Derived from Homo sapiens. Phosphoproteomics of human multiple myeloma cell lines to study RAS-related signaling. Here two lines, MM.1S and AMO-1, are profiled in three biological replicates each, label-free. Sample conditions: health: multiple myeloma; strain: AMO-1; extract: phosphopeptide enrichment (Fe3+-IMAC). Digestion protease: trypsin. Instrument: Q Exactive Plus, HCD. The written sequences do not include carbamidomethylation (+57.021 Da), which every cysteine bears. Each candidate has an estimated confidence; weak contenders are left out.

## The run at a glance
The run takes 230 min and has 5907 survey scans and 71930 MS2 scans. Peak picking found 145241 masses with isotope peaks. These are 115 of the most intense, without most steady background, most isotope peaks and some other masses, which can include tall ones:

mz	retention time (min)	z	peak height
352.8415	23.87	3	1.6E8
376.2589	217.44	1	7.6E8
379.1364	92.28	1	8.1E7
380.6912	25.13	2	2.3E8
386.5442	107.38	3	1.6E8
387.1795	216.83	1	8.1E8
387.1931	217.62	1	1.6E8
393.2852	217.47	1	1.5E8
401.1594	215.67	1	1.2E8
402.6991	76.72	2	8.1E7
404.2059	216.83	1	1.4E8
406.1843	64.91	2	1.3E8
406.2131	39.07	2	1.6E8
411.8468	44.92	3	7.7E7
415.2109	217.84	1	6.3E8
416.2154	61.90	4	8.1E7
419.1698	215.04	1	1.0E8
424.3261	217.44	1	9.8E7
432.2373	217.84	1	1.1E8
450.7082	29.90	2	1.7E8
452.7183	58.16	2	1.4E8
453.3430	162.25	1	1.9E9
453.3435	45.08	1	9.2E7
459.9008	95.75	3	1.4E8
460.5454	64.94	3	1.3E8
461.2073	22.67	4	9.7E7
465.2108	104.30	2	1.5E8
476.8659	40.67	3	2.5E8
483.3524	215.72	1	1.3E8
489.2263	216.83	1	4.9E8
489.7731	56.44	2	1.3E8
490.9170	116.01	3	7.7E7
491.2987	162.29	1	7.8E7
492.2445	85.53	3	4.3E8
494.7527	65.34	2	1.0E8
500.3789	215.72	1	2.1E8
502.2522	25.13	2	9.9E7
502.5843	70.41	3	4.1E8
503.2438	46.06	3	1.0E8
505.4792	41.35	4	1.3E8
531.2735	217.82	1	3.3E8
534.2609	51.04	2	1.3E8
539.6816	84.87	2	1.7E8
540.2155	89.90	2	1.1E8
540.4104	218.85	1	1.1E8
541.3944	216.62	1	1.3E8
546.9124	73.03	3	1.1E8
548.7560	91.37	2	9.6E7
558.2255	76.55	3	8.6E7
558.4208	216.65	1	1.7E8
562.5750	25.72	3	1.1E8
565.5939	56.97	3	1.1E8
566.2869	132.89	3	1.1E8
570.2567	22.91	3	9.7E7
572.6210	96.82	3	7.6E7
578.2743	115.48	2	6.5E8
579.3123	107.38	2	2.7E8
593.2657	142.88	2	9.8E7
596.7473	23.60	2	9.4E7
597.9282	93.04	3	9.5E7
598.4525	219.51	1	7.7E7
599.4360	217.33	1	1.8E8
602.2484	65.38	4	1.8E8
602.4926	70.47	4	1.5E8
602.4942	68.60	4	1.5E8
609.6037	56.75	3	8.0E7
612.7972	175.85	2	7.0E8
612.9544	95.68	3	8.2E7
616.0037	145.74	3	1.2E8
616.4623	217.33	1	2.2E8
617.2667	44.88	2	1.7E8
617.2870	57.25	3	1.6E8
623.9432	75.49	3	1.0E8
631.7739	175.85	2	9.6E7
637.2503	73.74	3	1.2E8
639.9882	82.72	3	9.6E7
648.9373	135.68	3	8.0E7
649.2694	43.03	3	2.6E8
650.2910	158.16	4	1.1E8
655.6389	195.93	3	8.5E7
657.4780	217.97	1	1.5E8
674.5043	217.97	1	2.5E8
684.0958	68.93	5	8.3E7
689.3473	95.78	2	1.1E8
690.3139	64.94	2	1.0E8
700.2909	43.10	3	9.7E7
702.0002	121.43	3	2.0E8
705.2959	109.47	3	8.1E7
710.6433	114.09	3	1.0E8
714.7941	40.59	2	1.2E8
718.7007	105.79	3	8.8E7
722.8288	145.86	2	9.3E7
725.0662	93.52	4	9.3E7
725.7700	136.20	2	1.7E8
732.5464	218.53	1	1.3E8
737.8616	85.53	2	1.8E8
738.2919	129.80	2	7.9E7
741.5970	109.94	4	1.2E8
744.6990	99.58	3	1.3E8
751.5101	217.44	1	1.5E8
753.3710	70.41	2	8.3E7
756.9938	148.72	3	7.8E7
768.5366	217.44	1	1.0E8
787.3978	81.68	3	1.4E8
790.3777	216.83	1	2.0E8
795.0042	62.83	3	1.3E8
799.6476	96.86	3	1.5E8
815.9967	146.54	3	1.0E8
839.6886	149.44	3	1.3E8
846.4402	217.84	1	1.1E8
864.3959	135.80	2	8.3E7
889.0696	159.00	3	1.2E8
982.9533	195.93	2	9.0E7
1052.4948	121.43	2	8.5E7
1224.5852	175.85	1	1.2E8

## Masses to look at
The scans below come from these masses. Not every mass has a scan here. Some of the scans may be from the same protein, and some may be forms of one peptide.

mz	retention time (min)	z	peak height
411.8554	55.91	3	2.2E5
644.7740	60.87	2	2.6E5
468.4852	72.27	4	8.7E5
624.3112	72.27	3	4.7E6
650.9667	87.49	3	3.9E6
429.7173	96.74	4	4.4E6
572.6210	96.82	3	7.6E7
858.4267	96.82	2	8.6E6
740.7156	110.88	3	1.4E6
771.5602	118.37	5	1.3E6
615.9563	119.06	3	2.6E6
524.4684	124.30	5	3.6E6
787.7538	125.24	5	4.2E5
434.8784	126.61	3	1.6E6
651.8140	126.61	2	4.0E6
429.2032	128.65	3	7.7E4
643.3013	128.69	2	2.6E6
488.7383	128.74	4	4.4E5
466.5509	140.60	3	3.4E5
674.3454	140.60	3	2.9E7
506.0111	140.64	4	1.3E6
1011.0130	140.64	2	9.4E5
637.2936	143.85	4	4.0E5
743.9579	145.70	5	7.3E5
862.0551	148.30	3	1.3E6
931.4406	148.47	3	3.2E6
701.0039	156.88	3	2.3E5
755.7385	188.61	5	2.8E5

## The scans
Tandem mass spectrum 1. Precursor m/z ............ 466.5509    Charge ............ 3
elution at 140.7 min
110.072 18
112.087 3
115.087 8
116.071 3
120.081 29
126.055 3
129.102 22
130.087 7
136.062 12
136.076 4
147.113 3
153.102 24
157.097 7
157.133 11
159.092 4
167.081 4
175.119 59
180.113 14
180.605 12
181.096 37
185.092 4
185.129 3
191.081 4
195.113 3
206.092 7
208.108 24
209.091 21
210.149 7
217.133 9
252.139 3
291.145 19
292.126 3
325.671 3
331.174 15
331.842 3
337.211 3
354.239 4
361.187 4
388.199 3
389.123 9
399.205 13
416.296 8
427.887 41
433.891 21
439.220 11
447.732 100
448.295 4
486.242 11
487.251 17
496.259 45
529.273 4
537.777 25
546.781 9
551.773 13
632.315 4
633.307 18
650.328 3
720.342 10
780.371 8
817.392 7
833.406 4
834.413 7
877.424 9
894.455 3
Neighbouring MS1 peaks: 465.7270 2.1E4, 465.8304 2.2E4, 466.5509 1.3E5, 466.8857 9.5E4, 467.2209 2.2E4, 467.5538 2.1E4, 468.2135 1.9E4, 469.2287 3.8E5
Proposed peptide: QPT(ph)PPFFGRDR
Chance of being right: 0.99
Assignments:
m/z 112.087: immonium R-NH3
m/z 120.081: immonium F
m/z 175.119: y1
m/z 195.113: int(PP)
m/z 208.108: b2-H2O
m/z 209.091: b2-NH3
m/z 252.139: y4²⁺
m/z 325.671: y5²⁺
m/z 331.174: y8³⁺
m/z 389.123: b3-H2O
m/z 399.205: y6²⁺
m/z 433.891: precursor-H3PO4³⁺
m/z 439.220: y7-NH3²⁺
m/z 447.732: y7²⁺
m/z 486.242: y4-NH3
m/z 487.251: y8-H2O²⁺
m/z 496.259: y8²⁺
m/z 537.777: y9-H3PO4²⁺
m/z 633.307: y5-NH3
m/z 650.328: y5
m/z 720.342: int(PFFGRD)
m/z 780.371: y6-NH3
m/z 877.424: y7-NH3
m/z 894.455: y7

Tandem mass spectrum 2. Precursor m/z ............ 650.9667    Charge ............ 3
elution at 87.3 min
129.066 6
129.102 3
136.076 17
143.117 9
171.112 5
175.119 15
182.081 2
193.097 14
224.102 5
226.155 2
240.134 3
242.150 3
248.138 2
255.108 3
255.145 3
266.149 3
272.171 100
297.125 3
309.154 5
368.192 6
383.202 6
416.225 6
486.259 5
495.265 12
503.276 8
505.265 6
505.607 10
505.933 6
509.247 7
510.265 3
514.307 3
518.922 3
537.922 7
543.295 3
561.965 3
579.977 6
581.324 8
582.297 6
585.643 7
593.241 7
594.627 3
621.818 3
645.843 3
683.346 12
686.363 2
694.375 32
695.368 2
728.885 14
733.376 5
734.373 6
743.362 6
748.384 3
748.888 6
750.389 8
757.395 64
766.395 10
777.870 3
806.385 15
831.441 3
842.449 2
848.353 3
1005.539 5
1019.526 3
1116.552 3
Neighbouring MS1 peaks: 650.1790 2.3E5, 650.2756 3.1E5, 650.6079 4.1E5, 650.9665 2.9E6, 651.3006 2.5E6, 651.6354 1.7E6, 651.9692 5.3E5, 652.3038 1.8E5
Proposed peptide: AGLGS(ph)PERPPKTSPGS(ph)PR
Chance of being right: 0.98
Assignments:
m/z 129.066: b2
m/z 143.117: int(GL-CO)
m/z 171.112: int(GL)
m/z 175.119: y1
m/z 226.155: int(PK)
m/z 242.150: b3
m/z 248.138: y5-H3PO4²⁺
m/z 255.145: y2-NH3
m/z 272.171: y2
m/z 297.125: y5²⁺
m/z 368.192: b5-H3PO4
m/z 383.202: int(PER)
m/z 495.265: y5-H3PO4
m/z 503.276: y10-H3PO4²⁺
m/z 581.324: y11-H3PO4²⁺
m/z 582.297: y6-H3PO4
m/z 593.241: y5
m/z 645.843: y12-H3PO4²⁺
m/z 683.346: y7-H3PO4
m/z 694.375: y13-H3PO4²⁺
m/z 743.362: y13²⁺
m/z 750.389: b8-H3PO4
m/z 777.870: y14-H3PO4²⁺
m/z 806.385: y15-H3PO4²⁺
m/z 1005.539: y10-H3PO4

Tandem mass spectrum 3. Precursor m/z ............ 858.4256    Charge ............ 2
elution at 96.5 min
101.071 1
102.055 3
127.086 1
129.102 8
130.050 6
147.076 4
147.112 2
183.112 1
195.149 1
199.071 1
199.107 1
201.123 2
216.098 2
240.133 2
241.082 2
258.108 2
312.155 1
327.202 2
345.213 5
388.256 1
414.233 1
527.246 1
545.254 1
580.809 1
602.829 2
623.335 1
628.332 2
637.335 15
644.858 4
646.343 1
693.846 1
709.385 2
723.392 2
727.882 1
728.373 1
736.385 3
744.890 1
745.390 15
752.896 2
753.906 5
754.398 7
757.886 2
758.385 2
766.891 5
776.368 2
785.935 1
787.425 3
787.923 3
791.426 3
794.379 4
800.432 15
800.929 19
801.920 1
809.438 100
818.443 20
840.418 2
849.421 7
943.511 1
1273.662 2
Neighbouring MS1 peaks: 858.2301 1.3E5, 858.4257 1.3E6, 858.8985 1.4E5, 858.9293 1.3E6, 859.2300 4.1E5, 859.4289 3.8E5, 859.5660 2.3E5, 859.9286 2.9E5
Proposed peptide: LSESQLSFRRS(ph)PTK
Chance of being right: 0.98
Assignments:
m/z 101.071: immonium Q
m/z 102.055: immonium E
m/z 129.102: y1-H2O
m/z 147.112: y1
m/z 183.112: b2-H2O
m/z 199.107: int(PT)
m/z 201.123: b2
m/z 216.098: int(SQ)
m/z 312.155: b3-H2O
m/z 327.202: y3-H2O
m/z 345.213: y3
m/z 414.233: y4-H3PO4
m/z 527.246: b5-H2O
m/z 545.254: b5
m/z 602.829: b10²⁺
m/z 637.335: b11-H3PO4²⁺
m/z 644.858: y11-H3PO4²⁺
m/z 693.846: y11²⁺
m/z 709.385: y12-H3PO4²⁺
m/z 736.385: b13-H3PO4²⁺
m/z 752.896: y13-H3PO4²⁺
m/z 776.368: b13-H2O²⁺
m/z 809.438: precursor-H3PO4²⁺
m/z 849.421: precursor-H2O²⁺
m/z 1273.662: b11-H3PO4

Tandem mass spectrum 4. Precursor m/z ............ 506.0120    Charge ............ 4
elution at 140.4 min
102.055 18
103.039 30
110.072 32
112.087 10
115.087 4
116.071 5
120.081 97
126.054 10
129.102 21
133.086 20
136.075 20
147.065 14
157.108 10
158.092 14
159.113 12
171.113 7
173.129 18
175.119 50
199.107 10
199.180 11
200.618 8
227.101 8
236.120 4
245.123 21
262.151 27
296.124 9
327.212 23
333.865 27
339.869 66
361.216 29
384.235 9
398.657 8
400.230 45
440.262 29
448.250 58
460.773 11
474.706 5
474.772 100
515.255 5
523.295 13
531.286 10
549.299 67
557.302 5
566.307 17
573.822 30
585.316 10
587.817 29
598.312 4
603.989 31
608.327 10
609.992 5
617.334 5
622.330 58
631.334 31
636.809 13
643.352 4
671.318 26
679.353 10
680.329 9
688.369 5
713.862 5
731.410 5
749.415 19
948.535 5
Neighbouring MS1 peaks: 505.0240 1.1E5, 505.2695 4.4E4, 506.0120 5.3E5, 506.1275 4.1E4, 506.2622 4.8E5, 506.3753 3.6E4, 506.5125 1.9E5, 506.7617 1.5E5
Proposed peptide: RLGGLRPES(ph)PESLTSVSR
Chance of being right: 0.99
Assignments:
m/z 102.055: immonium E
m/z 112.087: immonium R-NH3
m/z 157.108: y1-H2O
m/z 158.092: y1-NH3
m/z 171.113: int(LG)
m/z 175.119: y1
m/z 199.107: int(PE-CO)
m/z 227.101: int(PE)
m/z 245.123: y2-NH3
m/z 262.151: y2
m/z 327.212: b3
m/z 361.216: y3
m/z 384.235: b4
m/z 440.262: b8²⁺
m/z 448.250: y4
m/z 474.772: b9-H3PO4²⁺
m/z 523.295: b10-H3PO4²⁺
m/z 531.286: y5-H2O
m/z 549.299: y5
m/z 587.817: b11-H3PO4²⁺
m/z 631.334: b12-H3PO4²⁺
m/z 636.809: b11²⁺
m/z 671.318: b12-H2O²⁺
m/z 680.329: b12²⁺
m/z 713.862: y13-H3PO4²⁺
m/z 731.410: y7-H2O
m/z 749.415: y7
m/z 948.535: b9-H3PO4

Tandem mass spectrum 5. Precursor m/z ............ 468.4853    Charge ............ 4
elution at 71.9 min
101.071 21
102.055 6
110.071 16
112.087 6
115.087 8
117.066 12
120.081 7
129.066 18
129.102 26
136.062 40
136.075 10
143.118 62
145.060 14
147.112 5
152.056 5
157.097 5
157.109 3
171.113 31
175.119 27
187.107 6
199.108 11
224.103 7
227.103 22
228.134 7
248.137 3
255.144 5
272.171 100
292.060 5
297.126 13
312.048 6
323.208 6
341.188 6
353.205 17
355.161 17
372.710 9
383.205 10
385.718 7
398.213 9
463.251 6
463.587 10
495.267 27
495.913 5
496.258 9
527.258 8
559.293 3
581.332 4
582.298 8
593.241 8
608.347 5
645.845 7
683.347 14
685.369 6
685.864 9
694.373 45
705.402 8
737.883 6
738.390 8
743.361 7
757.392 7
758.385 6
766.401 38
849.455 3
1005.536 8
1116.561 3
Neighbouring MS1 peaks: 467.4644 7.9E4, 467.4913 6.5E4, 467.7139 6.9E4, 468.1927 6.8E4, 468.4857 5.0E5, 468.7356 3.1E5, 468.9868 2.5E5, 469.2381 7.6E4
Compared with scan 2, the neutral mass is about 79.97 Da lighter. Shared peaks include that scan's b2, y1, y2, y5, y5²⁺ and y13²⁺.
Proposed peptide: AGLGSPERPPKTSPGS(ph)PR
Chance of being right: 0.99
Assignments:
m/z 101.071: a2
m/z 102.055: immonium E
m/z 112.087: immonium R-NH3
m/z 117.066: int(GS-CO)
m/z 129.066: b2
m/z 143.118: int(GL-CO)
m/z 145.060: int(GS)
m/z 157.109: y1-H2O
m/z 171.113: int(GL)
m/z 175.119: y1
m/z 199.108: int(PE-CO)
m/z 227.103: int(PE)
m/z 228.134: int(GLG)
m/z 248.137: y5-H3PO4²⁺
m/z 255.144: y2-NH3
m/z 272.171: y2
m/z 297.126: y5²⁺
m/z 323.208: int(PPK)
m/z 383.205: int(PER)
m/z 398.213: y4-H3PO4
m/z 495.267: y5-H3PO4
m/z 495.913: y13³⁺
m/z 581.332: y11-H3PO4²⁺
m/z 582.298: y6-H3PO4
m/z 593.241: y5
m/z 645.845: y12-H3PO4²⁺
m/z 683.347: y7-H3PO4
m/z 694.373: y13-H3PO4²⁺
m/z 705.402: int(PERPPK)
m/z 743.361: y13²⁺
m/z 766.401: y15-H3PO4²⁺

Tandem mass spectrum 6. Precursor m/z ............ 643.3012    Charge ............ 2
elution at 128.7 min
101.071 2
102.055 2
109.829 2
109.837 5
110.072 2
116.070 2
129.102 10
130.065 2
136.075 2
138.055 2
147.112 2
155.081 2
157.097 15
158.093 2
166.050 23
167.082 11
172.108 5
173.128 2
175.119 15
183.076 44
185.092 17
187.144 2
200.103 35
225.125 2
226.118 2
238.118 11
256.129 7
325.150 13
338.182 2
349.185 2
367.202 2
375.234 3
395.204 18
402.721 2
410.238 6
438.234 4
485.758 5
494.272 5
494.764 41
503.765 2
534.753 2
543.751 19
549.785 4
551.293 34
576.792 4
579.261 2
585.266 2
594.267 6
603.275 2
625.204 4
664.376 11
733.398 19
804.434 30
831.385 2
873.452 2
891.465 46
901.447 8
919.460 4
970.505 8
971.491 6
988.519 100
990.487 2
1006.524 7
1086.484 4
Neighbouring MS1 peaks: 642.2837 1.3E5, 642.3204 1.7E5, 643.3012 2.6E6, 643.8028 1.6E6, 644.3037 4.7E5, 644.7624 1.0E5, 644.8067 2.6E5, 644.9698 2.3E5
Proposed peptide: AQPSAS(ph)LGVGYR
Chance of being right: 0.99
Assignments:
m/z 101.071: immonium Q
m/z 129.102: int(GV-CO)
m/z 136.075: immonium Y
m/z 157.097: int(GV)
m/z 158.093: y1-NH3
m/z 167.082: int(PS-H2O)
m/z 172.108: a2
m/z 175.119: y1
m/z 183.076: b2-NH3
m/z 185.092: int(PS)
m/z 200.103: b2
m/z 226.118: int(QP)
m/z 238.118: int(PSA-H2O)
m/z 256.129: int(PSA)
m/z 338.182: y2
m/z 367.202: y7-H3PO4²⁺
m/z 395.204: y3
m/z 402.721: y8-H3PO4²⁺
m/z 494.272: y4
m/z 494.764: y10-H3PO4²⁺
m/z 543.751: y10²⁺
m/z 551.293: y5
m/z 664.376: y6
m/z 733.398: y7-H3PO4
m/z 804.434: y8-H3PO4
m/z 891.465: y9-H3PO4
m/z 988.519: y10-H3PO4

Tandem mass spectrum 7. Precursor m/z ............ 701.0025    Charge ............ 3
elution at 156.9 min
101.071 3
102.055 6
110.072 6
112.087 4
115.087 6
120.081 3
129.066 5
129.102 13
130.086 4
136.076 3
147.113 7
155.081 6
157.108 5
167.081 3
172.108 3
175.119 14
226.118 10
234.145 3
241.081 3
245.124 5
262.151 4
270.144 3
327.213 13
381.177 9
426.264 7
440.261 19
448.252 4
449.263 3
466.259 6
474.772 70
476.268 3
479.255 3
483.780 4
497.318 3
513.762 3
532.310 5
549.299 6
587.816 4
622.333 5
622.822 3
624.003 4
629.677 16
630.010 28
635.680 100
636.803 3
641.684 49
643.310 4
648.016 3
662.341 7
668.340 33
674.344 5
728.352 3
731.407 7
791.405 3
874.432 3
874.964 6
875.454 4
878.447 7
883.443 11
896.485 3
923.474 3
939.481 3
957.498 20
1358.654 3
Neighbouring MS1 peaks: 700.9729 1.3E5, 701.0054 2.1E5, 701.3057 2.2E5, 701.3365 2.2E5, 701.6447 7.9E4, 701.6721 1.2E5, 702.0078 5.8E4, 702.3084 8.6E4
Relative to scan 4, the neutral mass is about 79.97 Da heavier. The peaks in common include that scan's b3, b8²⁺, b11²⁺, y1, y2, y4 and y5.
Proposed peptide: RLGGLRPES(ph)PES(ph)LTSVSR
Chance of being right: 0.95
Assignments:
m/z 102.055: immonium E
m/z 112.087: immonium R-NH3
m/z 157.108: y1-H2O
m/z 172.108: y3-H2O²⁺
m/z 175.119: y1
m/z 245.124: y2-NH3
m/z 262.151: y2
m/z 327.213: b3
m/z 440.261: b8²⁺
m/z 448.252: y4
m/z 474.772: b9-H3PO4²⁺
m/z 479.255: y9-H3PO4²⁺
m/z 497.318: b5
m/z 549.299: y5
m/z 587.816: b11-H3PO4²⁺
m/z 636.803: b11²⁺
m/z 668.340: precursor-H3PO4³⁺
m/z 731.407: y7-H3PO4
m/z 957.498: y9-H3PO4

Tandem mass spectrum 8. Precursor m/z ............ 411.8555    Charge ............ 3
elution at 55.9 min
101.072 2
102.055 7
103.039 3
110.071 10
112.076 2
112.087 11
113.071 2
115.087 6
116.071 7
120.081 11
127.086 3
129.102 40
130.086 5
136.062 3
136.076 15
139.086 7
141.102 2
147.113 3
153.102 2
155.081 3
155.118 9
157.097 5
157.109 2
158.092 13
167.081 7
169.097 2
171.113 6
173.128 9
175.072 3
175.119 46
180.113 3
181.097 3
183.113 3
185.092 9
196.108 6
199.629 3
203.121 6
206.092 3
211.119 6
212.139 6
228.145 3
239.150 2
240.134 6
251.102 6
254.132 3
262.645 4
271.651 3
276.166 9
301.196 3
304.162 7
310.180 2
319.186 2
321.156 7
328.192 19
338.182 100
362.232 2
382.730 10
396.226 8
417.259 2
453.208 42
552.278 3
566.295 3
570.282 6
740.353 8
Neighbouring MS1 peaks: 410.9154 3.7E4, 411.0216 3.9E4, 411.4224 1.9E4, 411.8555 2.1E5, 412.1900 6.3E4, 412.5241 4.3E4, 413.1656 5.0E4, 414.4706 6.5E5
Proposed peptide: S(ph)PTKSSLDYR
Chance of being right: 0.75
Could also be: SPT(ph)KSSLDYR 0.15
Assignments, taking the likeliest candidate:
m/z 112.087: immonium R-NH3
m/z 136.076: immonium Y
m/z 157.109: y1-H2O
m/z 158.092: y1-NH3
m/z 167.081: b2-H3PO4
m/z 175.072: int(SS)
m/z 175.119: y1
m/z 321.156: y2-NH3
m/z 338.182: y2
m/z 396.226: b4-H3PO4
m/z 453.208: y3
m/z 566.295: y4
m/z 570.282: b6-H3PO4
m/z 740.353: y6

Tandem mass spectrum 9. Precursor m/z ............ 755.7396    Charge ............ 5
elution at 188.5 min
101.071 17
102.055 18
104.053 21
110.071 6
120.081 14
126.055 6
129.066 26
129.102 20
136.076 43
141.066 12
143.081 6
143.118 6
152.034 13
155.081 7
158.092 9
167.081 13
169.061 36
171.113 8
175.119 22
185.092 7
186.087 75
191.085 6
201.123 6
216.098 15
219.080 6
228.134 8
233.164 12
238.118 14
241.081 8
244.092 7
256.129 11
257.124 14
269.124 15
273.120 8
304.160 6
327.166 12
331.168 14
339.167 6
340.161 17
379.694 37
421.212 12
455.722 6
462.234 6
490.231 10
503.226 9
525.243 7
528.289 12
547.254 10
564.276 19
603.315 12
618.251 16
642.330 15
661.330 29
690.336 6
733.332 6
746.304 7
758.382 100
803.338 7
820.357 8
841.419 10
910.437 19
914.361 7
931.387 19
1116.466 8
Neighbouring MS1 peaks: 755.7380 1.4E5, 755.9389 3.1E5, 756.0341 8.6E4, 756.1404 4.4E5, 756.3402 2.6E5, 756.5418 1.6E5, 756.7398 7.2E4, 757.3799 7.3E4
Proposed peptide: GQPGNAYDGAGQPSAAYLSMSQGAVANANST(ph)PPPYER
Chance of being right: 0.75
Assignments:
m/z 101.071: immonium Q
m/z 102.055: immonium E
m/z 104.053: immonium M
m/z 129.066: int(GA)
m/z 136.076: immonium Y
m/z 143.081: int(AA)
m/z 143.118: int(AV-CO)
m/z 155.081: int(PG)
m/z 158.092: a2
m/z 167.081: int(PS-H2O)
m/z 169.061: b2-NH3
m/z 171.113: int(AV)
m/z 175.119: y1
m/z 185.092: int(PS)
m/z 186.087: b2
m/z 191.085: int(SM-CO)
m/z 201.123: int(LS)
m/z 216.098: int(SQ)
m/z 219.080: int(SM)
m/z 228.134: int(GAV)
m/z 238.118: int(PSA-H2O)
m/z 244.092: int(DGA)
m/z 256.129: int(PSA)
m/z 257.124: int(AGQ)
m/z 269.124: int(PGN)
m/z 273.120: int(SQG)
m/z 304.160: y2
m/z 327.166: int(PSAA)
m/z 331.168: y5²⁺
m/z 340.161: b4
m/z 379.694: y6²⁺
m/z 421.212: y7-H3PO4²⁺
m/z 490.231: int(PSAAY)
m/z 503.226: int(PGNAY)
m/z 525.243: b6
m/z 547.254: y4-NH3
m/z 564.276: y4
m/z 603.315: int(PSAAYL)
m/z 618.251: int(PGNAYD)
m/z 661.330: y5
m/z 758.382: y6
m/z 803.338: b8
m/z 841.419: y7-H3PO4
m/z 914.361: b10-NH3
m/z 931.387: b10
m/z 1116.466: b12

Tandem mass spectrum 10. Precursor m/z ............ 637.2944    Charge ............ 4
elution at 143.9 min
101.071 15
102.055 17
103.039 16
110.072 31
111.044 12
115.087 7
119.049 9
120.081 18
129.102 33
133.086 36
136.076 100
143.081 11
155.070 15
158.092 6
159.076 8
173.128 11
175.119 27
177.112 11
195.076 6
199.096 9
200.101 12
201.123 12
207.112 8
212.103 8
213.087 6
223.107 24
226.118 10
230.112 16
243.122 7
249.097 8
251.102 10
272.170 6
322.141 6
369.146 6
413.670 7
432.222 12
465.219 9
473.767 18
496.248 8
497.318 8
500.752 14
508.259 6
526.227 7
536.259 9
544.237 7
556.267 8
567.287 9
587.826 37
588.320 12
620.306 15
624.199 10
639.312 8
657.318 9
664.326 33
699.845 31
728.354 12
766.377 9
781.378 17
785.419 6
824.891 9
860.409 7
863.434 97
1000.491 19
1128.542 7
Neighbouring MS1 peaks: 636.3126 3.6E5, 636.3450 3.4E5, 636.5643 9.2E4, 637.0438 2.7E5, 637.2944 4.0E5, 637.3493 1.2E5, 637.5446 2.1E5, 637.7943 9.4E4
Proposed peptide: TQSS(ph)ASLAASYAAQQHPQAAASYR via the M+1 peak
Chance of being right: 0.40
Could also be: TQS(ph)SASLAASYAAQQHPQAAASYR via the M+1 peak 0.30; TQSSAS(ph)LAASYAAQQHPQAAASYR via the M+1 peak 0.25
Assignments, taking the likeliest candidate:
m/z 101.071: immonium Q
m/z 110.072: immonium H
m/z 115.087: int(AA-CO)
m/z 136.076: immonium Y
m/z 143.081: int(AA)
m/z 158.092: y1-NH3
m/z 159.076: int(AS)
m/z 173.128: int(SL-CO)
m/z 175.119: y1
m/z 200.101: int(AQ)
m/z 201.123: int(SL)
m/z 212.103: b2-H2O
m/z 213.087: b2-NH3
m/z 223.107: int(SY-CO)
m/z 226.118: int(PQ)
m/z 230.112: b2
m/z 251.102: int(SY)
m/z 322.141: int(ASY)
m/z 432.222: y8²⁺
m/z 465.219: int(AQQH)
m/z 496.248: y4
m/z 500.752: y9²⁺
m/z 544.237: b6-H3PO4
m/z 556.267: y10-NH3²⁺
m/z 567.287: y5
m/z 624.199: b6-H2O
m/z 657.318: b7-H3PO4
m/z 664.326: y12²⁺
m/z 699.845: y13²⁺
m/z 728.354: b8-H3PO4
m/z 766.377: y7
m/z 781.378: y14²⁺
m/z 824.891: y15²⁺
m/z 860.409: y16²⁺
m/z 863.434: y8
m/z 1000.491: y9
m/z 1128.542: y10

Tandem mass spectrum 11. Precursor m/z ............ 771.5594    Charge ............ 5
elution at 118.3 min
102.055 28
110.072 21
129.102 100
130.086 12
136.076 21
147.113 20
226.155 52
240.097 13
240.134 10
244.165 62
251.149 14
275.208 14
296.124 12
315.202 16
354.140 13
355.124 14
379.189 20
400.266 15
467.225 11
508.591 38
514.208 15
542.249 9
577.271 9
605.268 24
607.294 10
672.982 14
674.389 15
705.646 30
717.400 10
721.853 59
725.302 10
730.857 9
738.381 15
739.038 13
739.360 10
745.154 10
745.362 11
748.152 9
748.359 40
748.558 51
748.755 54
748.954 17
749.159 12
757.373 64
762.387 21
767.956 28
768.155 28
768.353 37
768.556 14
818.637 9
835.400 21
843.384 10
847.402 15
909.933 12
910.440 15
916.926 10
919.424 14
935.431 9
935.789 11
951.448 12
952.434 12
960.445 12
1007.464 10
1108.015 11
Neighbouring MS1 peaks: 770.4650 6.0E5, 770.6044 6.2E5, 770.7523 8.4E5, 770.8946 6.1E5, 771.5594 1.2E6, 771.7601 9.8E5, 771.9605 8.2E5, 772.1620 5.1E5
Proposed peptide: QQDLHLESPQRQPEYSPES(ph)PRCQPKPSEEAPK via the M+1 peak
Chance of being right: 0.75
Could also be: QQDLHLESPQRQPEYS(ph)PESPRCQPKPSEEAPK via the M+1 peak 0.10
Assignments, taking the likeliest candidate:
m/z 102.055: immonium E
m/z 110.072: immonium H
m/z 129.102: y1-H2O
m/z 130.086: y1-NH3
m/z 136.076: immonium Y
m/z 147.113: y1
m/z 226.155: y2-H2O
m/z 240.097: b2-NH3
m/z 244.165: y2
m/z 251.149: int(LH)
m/z 315.202: y3
m/z 354.140: b3-H2O
m/z 355.124: b3-NH3
m/z 379.189: y7²⁺
m/z 467.225: b4-H2O
m/z 508.591: y13³⁺
m/z 542.249: int(PRCQ)
m/z 605.268: b5-NH3
m/z 721.853: b12-H2O²⁺
m/z 730.857: b12²⁺
m/z 739.360: y7-H2O
m/z 757.373: y7
m/z 762.387: y13²⁺
m/z 767.956: precursor-NH3⁵⁺
m/z 768.155: precursor-NH3⁵⁺ isotope
m/z 768.353: precursor-NH3⁵⁺ 2nd isotope
m/z 768.556: precursor-NH3⁵⁺ 3rd isotope
m/z 835.400: b14-NH3²⁺
m/z 916.926: b15-NH3²⁺
m/z 951.448: b8
m/z 960.445: b16-NH3²⁺

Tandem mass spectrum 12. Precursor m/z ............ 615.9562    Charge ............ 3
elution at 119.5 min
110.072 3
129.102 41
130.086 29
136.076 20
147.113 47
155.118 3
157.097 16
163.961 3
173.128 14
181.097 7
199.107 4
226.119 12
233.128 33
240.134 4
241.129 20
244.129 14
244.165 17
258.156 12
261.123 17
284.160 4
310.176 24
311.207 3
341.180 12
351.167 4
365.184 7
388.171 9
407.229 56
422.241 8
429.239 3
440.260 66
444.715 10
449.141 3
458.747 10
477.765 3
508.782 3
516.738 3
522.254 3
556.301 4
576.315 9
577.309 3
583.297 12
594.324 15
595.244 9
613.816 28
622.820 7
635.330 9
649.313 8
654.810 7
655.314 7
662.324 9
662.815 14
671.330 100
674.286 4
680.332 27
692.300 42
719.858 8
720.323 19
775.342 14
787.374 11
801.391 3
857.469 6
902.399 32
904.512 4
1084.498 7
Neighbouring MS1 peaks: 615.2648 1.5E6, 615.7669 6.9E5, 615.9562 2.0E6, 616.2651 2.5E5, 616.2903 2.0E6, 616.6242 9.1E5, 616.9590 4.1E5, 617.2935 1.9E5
Proposed peptide: TRLS(ph)PPRASYDDPYK
Chance of being right: 0.99
Assignments:
m/z 129.102: y1-H2O
m/z 130.086: y1-NH3
m/z 136.076: immonium Y
m/z 147.113: y1
m/z 233.128: int(PY-CO)
m/z 241.129: b2-NH3
m/z 258.156: b2
m/z 261.123: int(PY)
m/z 310.176: y2
m/z 407.229: y3
m/z 440.260: b4-H3PO4
m/z 522.254: y4
m/z 556.301: b10-H3PO4²⁺
m/z 583.297: precursor-H3PO4³⁺
m/z 613.816: b11-H3PO4²⁺
m/z 654.810: y11²⁺
m/z 655.314: y11²⁺ isotope
m/z 662.815: b11²⁺
m/z 671.330: b12-H3PO4²⁺
m/z 719.858: b13-H3PO4²⁺
m/z 720.323: b12²⁺
m/z 801.391: b14-H3PO4²⁺

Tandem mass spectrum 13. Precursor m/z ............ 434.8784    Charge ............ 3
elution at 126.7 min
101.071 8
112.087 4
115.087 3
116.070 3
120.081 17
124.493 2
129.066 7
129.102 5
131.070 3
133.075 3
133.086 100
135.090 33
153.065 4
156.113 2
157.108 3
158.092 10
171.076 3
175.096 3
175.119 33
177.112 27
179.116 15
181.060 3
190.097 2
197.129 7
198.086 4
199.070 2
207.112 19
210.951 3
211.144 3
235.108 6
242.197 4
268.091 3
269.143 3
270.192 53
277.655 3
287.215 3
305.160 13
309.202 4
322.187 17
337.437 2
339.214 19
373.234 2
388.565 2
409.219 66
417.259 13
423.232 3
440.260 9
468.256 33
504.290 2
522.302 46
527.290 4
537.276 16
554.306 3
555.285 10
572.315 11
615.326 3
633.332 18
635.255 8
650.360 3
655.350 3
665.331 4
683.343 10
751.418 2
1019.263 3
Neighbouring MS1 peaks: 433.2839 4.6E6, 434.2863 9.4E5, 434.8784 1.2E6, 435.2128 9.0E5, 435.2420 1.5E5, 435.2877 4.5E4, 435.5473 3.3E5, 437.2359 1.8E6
Proposed peptide: RLS(ph)ESQLSFR
Chance of being right: 0.98
Assignments:
m/z 101.071: immonium Q
m/z 112.087: immonium R-NH3
m/z 120.081: immonium F
m/z 157.108: y1-H2O
m/z 158.092: y1-NH3
m/z 175.119: y1
m/z 207.112: int(SF-CO)
m/z 235.108: int(SF)
m/z 242.197: a2
m/z 270.192: b2
m/z 305.160: y2-NH3
m/z 322.187: y2
m/z 339.214: b3-H3PO4
m/z 409.219: y3
m/z 468.256: b4-H3PO4
m/z 504.290: y4-H2O
m/z 522.302: y4
m/z 555.285: b5-H3PO4
m/z 633.332: y5-NH3
m/z 635.255: b5-H2O
m/z 650.360: y5
m/z 683.343: b6-H3PO4

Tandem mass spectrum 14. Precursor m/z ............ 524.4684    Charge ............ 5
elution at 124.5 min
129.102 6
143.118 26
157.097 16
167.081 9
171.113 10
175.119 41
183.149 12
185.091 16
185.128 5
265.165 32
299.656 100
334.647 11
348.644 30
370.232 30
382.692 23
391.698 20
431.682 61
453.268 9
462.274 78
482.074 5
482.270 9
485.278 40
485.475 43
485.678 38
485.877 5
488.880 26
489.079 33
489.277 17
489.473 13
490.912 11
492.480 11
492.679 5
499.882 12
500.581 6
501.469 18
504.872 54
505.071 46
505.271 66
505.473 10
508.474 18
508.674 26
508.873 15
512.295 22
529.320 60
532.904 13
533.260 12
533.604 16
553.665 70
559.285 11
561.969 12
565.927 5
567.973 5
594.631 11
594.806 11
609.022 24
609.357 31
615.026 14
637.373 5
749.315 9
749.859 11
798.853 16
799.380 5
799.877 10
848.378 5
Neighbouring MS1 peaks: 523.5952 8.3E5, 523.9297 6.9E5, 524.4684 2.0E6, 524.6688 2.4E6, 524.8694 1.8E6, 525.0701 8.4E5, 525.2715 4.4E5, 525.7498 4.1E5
Proposed peptide: unknown

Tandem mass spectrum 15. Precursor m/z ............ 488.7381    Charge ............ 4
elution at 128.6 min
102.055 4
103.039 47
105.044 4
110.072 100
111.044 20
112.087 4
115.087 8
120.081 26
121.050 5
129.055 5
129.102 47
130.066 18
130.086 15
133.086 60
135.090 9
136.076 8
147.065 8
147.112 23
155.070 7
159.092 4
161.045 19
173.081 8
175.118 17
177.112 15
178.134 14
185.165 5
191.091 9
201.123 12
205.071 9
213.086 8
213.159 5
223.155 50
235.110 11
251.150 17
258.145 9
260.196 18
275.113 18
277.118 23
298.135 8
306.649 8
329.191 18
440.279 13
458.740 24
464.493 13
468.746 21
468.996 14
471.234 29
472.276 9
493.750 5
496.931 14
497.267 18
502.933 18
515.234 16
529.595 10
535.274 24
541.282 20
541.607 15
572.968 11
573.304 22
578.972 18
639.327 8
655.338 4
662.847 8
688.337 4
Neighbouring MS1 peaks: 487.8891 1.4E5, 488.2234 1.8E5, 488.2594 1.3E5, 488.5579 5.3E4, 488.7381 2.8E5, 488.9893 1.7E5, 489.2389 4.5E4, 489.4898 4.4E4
Proposed peptide: HIDFSLRS(ph)PYGGGRPGR
Chance of being right: 0.55
Could also be: HIDFS(ph)LRSPYGGGRPGR 0.30
Assignments, taking the likeliest candidate:
m/z 110.072: immonium H
m/z 112.087: immonium R-NH3
m/z 120.081: immonium F
m/z 136.076: immonium Y
m/z 175.118: y1
m/z 223.155: a2
m/z 251.150: b2
m/z 329.191: y3
m/z 458.740: y9²⁺
m/z 529.595: y14³⁺
m/z 639.327: y7-NH3

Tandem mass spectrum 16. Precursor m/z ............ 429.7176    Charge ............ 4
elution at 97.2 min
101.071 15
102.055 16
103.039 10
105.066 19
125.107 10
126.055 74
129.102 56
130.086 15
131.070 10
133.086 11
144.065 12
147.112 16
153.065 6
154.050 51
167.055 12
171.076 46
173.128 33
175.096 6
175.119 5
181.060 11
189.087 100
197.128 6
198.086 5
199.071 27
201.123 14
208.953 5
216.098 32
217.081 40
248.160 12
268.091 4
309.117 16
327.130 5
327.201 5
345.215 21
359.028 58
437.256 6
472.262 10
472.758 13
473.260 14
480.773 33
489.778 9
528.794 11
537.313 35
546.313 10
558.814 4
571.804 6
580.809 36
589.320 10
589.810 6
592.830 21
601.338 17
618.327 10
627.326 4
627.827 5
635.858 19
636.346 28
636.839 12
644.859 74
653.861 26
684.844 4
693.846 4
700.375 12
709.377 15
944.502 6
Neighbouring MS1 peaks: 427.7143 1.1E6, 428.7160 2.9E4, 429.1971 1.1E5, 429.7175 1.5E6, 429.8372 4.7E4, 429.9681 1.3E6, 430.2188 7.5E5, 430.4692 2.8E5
The same neutral mass as scan 3, at another charge. Shared peaks include that scan's b2, y1, y3 and y11²⁺.
Proposed peptide: LSESQLSFRRS(ph)PTK
Chance of being right: 0.90
Could also be: LSESQLS(ph)FRRSPTK 0.10
Assignments, taking the likeliest candidate:
m/z 101.071: immonium Q
m/z 102.055: immonium E
m/z 129.102: y1-H2O
m/z 130.086: y1-NH3
m/z 147.112: y1
m/z 173.128: a2
m/z 201.123: b2
m/z 248.160: y2
m/z 327.201: y3-H2O
m/z 345.215: y3
m/z 437.256: y7-H3PO4²⁺
m/z 480.773: y8-H3PO4²⁺
m/z 537.313: y9-H3PO4²⁺
m/z 601.338: y10-H3PO4²⁺
m/z 644.859: y11-H3PO4²⁺
m/z 684.844: y11-H2O²⁺
m/z 693.846: y11²⁺
m/z 709.377: y12-H3PO4²⁺

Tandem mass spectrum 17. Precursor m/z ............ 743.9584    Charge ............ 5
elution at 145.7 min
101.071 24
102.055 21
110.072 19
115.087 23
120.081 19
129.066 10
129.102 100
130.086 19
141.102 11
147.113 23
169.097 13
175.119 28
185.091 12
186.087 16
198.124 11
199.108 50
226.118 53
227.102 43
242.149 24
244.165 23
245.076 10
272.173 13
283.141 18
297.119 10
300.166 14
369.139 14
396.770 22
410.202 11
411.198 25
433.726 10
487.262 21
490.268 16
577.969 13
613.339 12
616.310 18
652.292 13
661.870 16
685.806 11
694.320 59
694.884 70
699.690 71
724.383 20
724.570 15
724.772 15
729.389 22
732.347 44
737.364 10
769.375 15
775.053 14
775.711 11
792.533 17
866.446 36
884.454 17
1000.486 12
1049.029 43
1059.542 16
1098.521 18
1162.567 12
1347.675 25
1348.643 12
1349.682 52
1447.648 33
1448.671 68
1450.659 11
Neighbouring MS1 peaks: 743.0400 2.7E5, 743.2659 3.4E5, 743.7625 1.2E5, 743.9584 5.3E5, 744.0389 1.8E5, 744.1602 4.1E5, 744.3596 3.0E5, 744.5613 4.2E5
Proposed peptide: LQQGAGLESPQGQPEPGAAS(ph)PQRQQDLHLESPQR via the M+1 peak
Chance of being right: 0.70
Assignments:
m/z 101.071: immonium Q
m/z 102.055: immonium E
m/z 110.072: immonium H
m/z 175.119: y1
m/z 186.087: int(GAG)
m/z 226.118: int(PGA)
m/z 242.149: b2
m/z 283.141: int(PQG)
m/z 410.202: b4-NH3
m/z 411.198: int(PQGQ)
m/z 433.726: y7²⁺
m/z 487.262: y4
m/z 490.268: y8²⁺
m/z 577.969: y14³⁺
m/z 616.310: y5
m/z 729.389: y6
m/z 732.347: y19³⁺
m/z 866.446: y7
m/z 884.454: b9
m/z 1049.029: y19-H3PO4²⁺
m/z 1450.659: y26-H2O²⁺

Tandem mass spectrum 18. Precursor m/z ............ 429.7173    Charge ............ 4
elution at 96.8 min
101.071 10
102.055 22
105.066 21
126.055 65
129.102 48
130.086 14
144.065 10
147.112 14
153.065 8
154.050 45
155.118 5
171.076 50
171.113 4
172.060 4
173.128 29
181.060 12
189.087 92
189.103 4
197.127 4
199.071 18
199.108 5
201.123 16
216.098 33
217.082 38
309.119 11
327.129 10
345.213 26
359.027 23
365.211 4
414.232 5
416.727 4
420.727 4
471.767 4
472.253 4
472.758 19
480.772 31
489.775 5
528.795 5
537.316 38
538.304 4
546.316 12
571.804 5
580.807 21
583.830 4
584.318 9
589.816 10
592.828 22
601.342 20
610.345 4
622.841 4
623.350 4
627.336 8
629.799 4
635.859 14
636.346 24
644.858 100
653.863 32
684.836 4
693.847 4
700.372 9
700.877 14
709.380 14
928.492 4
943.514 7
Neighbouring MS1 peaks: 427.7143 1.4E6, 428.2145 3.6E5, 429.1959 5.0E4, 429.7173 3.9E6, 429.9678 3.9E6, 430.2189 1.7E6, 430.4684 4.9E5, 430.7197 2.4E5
Same precursor as scan 16 and at about the same time. Shared peaks include that scan's b2, y1, y3 and y11²⁺.
Proposed peptide: LSESQLSFRRS(ph)PTK
Chance of being right: 0.50
Could also be: LSESQLS(ph)FRRSPTK 0.30; LSES(ph)QLSFRRSPTK 0.15
Assignments, taking the likeliest candidate:
m/z 101.071: immonium Q
m/z 102.055: immonium E
m/z 129.102: y1-H2O
m/z 130.086: y1-NH3
m/z 147.112: y1
m/z 173.128: a2
m/z 201.123: b2
m/z 345.213: y3
m/z 414.232: y4-H3PO4
m/z 480.772: y8-H3PO4²⁺
m/z 537.316: y9-H3PO4²⁺
m/z 601.342: y10-H3PO4²⁺
m/z 644.858: y11-H3PO4²⁺
m/z 684.836: y11-H2O²⁺
m/z 693.847: y11²⁺
m/z 709.380: y12-H3PO4²⁺

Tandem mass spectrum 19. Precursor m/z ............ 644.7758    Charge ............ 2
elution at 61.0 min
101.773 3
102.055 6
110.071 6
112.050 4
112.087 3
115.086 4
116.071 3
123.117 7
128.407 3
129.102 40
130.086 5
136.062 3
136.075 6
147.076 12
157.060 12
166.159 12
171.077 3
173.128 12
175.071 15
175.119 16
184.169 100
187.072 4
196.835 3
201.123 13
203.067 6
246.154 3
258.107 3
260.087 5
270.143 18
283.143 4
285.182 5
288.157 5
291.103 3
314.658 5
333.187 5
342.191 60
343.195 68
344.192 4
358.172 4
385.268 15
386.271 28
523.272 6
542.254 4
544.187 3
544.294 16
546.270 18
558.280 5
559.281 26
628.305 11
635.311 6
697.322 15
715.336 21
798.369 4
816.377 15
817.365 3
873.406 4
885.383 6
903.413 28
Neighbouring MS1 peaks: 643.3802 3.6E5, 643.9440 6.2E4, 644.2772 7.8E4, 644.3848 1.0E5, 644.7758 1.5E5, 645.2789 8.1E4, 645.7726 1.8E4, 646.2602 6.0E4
Proposed peptide: SSLSTSS(ph)PESAR
Chance of being right: 0.95
Assignments:
m/z 102.055: immonium E
m/z 112.087: immonium R-NH3
m/z 147.076: a2
m/z 157.060: b2-H2O
m/z 175.071: b2
m/z 175.119: y1
m/z 246.154: y2
m/z 270.143: b3-H2O
m/z 288.157: b3
m/z 314.658: y6-H3PO4²⁺
m/z 333.187: y3
m/z 358.172: y7-H3PO4²⁺
m/z 542.254: y5-NH3
m/z 559.281: y5
m/z 628.305: y6-H3PO4
m/z 715.336: y7-H3PO4
m/z 816.377: y8-H3PO4
m/z 903.413: y9-H3PO4

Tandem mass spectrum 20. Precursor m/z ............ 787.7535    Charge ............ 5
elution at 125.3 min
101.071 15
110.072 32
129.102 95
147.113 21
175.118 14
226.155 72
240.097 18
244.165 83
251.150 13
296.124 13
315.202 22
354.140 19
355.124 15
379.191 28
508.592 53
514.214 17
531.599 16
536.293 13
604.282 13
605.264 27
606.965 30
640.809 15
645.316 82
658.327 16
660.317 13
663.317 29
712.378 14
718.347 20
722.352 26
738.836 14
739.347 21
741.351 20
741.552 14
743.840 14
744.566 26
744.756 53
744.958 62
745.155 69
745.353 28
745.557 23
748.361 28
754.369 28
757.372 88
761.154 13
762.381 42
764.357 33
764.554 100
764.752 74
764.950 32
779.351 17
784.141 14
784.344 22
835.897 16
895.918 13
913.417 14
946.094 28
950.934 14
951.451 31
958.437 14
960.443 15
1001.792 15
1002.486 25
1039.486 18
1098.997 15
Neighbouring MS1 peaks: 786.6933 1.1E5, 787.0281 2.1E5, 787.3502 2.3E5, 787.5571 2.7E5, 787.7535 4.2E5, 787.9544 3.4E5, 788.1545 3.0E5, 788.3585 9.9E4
Proposed peptide: QQDLHLESPQRQPEYS(ph)PES(ph)PRCQPKPSEEAPK via the M+2 peak
Chance of being right: 0.40
Could also be: QQDLHLESPQRQPEY(ph)SPES(ph)PRCQPKPSEEAPK via the M+2 peak 0.10; QQDLHLES(ph)PQRQPEYSPES(ph)PRCQPKPSEEAPK via the M+2 peak 0.05
Assignments, taking the likeliest candidate:
m/z 101.071: a1
m/z 110.072: immonium H
m/z 129.102: y1-H2O
m/z 147.113: y1
m/z 226.155: y2-H2O
m/z 240.097: b2-NH3
m/z 244.165: y2
m/z 315.202: y3
m/z 354.140: b3-H2O
m/z 355.124: b3-NH3
m/z 379.191: y7²⁺
m/z 508.592: y13³⁺
m/z 514.214: int(PSEEA)
m/z 604.282: b5-H2O
m/z 605.264: b5-NH3
m/z 658.327: b11-NH3²⁺
m/z 660.317: y6
m/z 718.347: b6-NH3
m/z 722.352: b12-NH3²⁺
m/z 757.372: y7
m/z 762.381: y13²⁺
m/z 951.451: b8

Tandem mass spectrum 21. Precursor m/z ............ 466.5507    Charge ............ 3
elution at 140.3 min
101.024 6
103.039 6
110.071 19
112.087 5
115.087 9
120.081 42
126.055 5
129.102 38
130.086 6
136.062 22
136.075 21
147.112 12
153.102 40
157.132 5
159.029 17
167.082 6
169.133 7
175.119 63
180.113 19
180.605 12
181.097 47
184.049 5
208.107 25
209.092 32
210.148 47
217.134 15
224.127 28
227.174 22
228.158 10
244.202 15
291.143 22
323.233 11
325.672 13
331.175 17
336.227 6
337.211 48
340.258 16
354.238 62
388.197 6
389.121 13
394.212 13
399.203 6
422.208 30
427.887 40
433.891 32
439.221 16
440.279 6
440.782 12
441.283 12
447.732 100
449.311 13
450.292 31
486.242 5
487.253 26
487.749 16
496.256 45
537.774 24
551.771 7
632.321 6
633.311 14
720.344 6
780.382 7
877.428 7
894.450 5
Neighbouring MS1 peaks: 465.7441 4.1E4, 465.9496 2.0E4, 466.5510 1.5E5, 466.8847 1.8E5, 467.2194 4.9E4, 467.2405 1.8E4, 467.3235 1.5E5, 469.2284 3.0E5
The same precursor as scan 1 and at about the same time. Recurring here: scan 1's y1, y5²⁺, y6²⁺, y7, y7²⁺, y8²⁺ and y8³⁺.
Proposed peptide: QPT(ph)PPFFGRDR
Chance of being right: 0.99
Assignments:
m/z 112.087: immonium R-NH3
m/z 120.081: immonium F
m/z 175.119: y1
m/z 208.107: b2-H2O
m/z 209.092: b2-NH3
m/z 325.672: y5²⁺
m/z 331.175: y8³⁺
m/z 389.121: b3-H2O
m/z 399.203: y6²⁺
m/z 433.891: precursor-H3PO4³⁺
m/z 439.221: y7-NH3²⁺
m/z 447.732: y7²⁺
m/z 486.242: y4-NH3
m/z 487.253: y8-H2O²⁺
m/z 487.749: y8-NH3²⁺
m/z 496.256: y8²⁺
m/z 537.774: y9-H3PO4²⁺
m/z 632.321: y5-H2O
m/z 633.311: y5-NH3
m/z 720.344: int(PFFGRD)
m/z 780.382: y6-NH3
m/z 877.428: y7-NH3
m/z 894.450: y7

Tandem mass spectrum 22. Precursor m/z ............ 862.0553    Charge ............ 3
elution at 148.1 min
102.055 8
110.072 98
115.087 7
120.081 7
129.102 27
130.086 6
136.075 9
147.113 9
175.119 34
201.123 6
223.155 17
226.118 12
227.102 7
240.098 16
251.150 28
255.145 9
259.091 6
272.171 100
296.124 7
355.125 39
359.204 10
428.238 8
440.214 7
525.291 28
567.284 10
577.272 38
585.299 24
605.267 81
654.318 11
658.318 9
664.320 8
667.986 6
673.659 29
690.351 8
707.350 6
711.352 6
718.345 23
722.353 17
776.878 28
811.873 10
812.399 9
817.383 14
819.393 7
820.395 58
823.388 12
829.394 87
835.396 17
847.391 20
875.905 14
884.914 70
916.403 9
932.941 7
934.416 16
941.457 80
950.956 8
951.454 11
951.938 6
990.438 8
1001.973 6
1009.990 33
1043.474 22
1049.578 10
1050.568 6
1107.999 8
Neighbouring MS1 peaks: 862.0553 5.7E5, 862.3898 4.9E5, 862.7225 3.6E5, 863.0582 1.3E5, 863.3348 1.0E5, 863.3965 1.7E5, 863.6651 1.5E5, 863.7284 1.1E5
Proposed peptide: (pyro)-QQDLHLESPQRQPEYS(ph)PESPR
Chance of being right: 0.98
Assignments:
m/z 102.055: immonium E
m/z 110.072: immonium H
m/z 136.075: immonium Y
m/z 175.119: y1
m/z 223.155: int(LH-CO)
m/z 226.118: int(PQ)
m/z 227.102: int(PE)
m/z 240.098: b2
m/z 251.150: int(LH)
m/z 255.145: y2-NH3
m/z 272.171: y2
m/z 355.125: b3
m/z 359.204: y3
m/z 567.284: y5-H2O
m/z 577.272: a5
m/z 585.299: y5
m/z 605.267: b5
m/z 654.318: y6-H3PO4
m/z 658.318: b11²⁺
m/z 664.320: y11-H3PO4²⁺
m/z 690.351: a6
m/z 718.345: b6
m/z 722.353: b12²⁺
m/z 776.878: y13-H3PO4²⁺
m/z 817.383: y7-H3PO4
m/z 819.393: a7
m/z 820.395: y14-H3PO4²⁺
m/z 829.394: precursor-H3PO4³⁺
m/z 835.396: b14²⁺
m/z 847.391: b7
m/z 884.914: y15-H3PO4²⁺
m/z 941.457: y16-H3PO4²⁺
m/z 990.438: y16²⁺
m/z 1009.990: y17-H3PO4²⁺
m/z 1043.474: y9-H3PO4
m/z 1107.999: b19-H3PO4²⁺

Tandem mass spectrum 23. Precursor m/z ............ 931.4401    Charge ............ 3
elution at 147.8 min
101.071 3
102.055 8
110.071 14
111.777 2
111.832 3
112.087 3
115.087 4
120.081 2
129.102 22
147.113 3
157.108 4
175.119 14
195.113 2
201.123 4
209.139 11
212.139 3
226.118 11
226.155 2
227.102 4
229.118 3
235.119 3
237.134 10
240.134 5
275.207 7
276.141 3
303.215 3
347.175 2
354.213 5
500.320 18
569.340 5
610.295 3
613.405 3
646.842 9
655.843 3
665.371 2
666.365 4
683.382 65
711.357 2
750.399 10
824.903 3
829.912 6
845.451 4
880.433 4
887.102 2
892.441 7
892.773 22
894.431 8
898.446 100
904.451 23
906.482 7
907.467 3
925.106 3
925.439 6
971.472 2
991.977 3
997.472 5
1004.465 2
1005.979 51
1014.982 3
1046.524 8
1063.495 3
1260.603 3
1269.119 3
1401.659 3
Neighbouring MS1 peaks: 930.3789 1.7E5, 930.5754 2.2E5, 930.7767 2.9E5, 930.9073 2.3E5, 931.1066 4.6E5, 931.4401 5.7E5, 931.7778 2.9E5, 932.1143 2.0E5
Proposed peptide: RALVEFESNPEETREPGS(ph)PPSVQR via the M+1 peak
Chance of being right: 0.90
Assignments:
m/z 101.071: immonium Q
m/z 102.055: immonium E
m/z 112.087: immonium R-NH3
m/z 120.081: immonium F
m/z 157.108: y1-H2O
m/z 175.119: y1
m/z 195.113: int(PP)
m/z 201.123: int(VE-CO)
m/z 212.139: b4-NH3²⁺
m/z 227.102: int(PE)
m/z 229.118: int(VE)
m/z 569.340: b5
m/z 646.842: y12-H3PO4²⁺
m/z 665.371: y6-H2O
m/z 683.382: y6
m/z 711.357: y13-H3PO4²⁺
m/z 829.912: b14²⁺
m/z 845.451: b7
m/z 894.431: b15²⁺
m/z 898.446: precursor-H3PO4³⁺
m/z 906.482: y9-H3PO4
m/z 925.106: precursor-H2O³⁺
m/z 925.439: precursor-H2O³⁺ isotope
m/z 971.472: b17²⁺
m/z 1005.979: b18-H3PO4²⁺
m/z 1046.524: b9
m/z 1269.119: y23-H3PO4²⁺
m/z 1401.659: b12

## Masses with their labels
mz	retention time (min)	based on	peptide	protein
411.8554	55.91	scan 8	S(ph)PTKSSLDYR (site uncertain)	RBM14
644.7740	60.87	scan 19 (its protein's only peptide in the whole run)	SSLSTSS(ph)PESAR	PACRGL (rests on one peptide)
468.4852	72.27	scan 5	AGLGSPERPPKTSPGS(ph)PR	CCDC86
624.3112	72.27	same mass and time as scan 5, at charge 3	AGLGSPERPPKTSPGS(ph)PR	CCDC86
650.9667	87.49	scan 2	AGLGS(ph)PERPPKTSPGS(ph)PR	CCDC86
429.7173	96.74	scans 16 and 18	LSESQLSFRRS(ph)PTK (site uncertain)	RBM14
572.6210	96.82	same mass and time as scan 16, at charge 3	LSESQLSFRRS(ph)PTK (site uncertain)	RBM14
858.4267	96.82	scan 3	LSESQLSFRRS(ph)PTK	RBM14
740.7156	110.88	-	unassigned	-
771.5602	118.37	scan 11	QQDLHLESPQRQPEYSPES(ph)PRCQPKPSEEAPK via the M+1 peak (site uncertain)	CCDC86
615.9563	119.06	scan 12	TRLS(ph)PPRASYDDPYK	RBM14
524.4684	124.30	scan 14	unassigned	-
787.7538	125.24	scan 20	QQDLHLESPQRQPEYS(ph)PES(ph)PRCQPKPSEEAPK via the M+2 peak (only a guess)	CCDC86, if the peptide is right
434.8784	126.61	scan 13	RLS(ph)ESQLSFR	RBM14
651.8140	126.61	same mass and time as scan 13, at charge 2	RLS(ph)ESQLSFR	RBM14
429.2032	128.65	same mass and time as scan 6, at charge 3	AQPSAS(ph)LGVGYR	RBM14
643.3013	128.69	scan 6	AQPSAS(ph)LGVGYR	RBM14
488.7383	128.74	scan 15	HIDFSLRS(ph)PYGGGRPGR (site uncertain)	RPS9
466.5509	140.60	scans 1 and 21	QPT(ph)PPFFGRDR	RBM14
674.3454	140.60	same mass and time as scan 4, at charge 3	RLGGLRPES(ph)PESLTSVSR	CCDC86
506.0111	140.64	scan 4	RLGGLRPES(ph)PESLTSVSR	CCDC86
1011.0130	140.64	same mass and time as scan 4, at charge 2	RLGGLRPES(ph)PESLTSVSR	CCDC86
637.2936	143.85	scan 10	TQSS(ph)ASLAASYAAQQHPQAAASYR via the M+1 peak (site uncertain)	RBM14
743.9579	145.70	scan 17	LQQGAGLESPQGQPEPGAAS(ph)PQRQQDLHLESPQR via the M+1 peak (uncertain)	CCDC86, if the peptide is right
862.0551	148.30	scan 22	(pyro)-QQDLHLESPQRQPEYS(ph)PESPR	CCDC86
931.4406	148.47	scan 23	RALVEFESNPEETREPGS(ph)PPSVQR via the M+1 peak	CCDC86
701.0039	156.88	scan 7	RLGGLRPES(ph)PES(ph)LTSVSR	CCDC86
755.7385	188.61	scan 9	GQPGNAYDGAGQPSAAYLSMSQGAVANANST(ph)PPPYER (uncertain)	RBM14, if the peptide is right

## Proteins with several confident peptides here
- Scans 1, 3, 6, 8, 10, 12, 13, 16, 18 and 21: 7 peptides of RNA-binding protein 14 (RBM14, Q96PK6). These scans cover residues 204-214, 251-262, 518-541, 579-593 and 616-636 of its 669 residues. Scan 9 may belong here too.
- Scans 2, 4, 5, 7, 11, 22 and 23: 5 peptides of Coiled-coil domain-containing protein 86 (CCDC86, Q9H6F5). These scans cover residues 10-27, 30-71 and 95-126 of its 360 residues. Scans 17 and 20 may belong here too.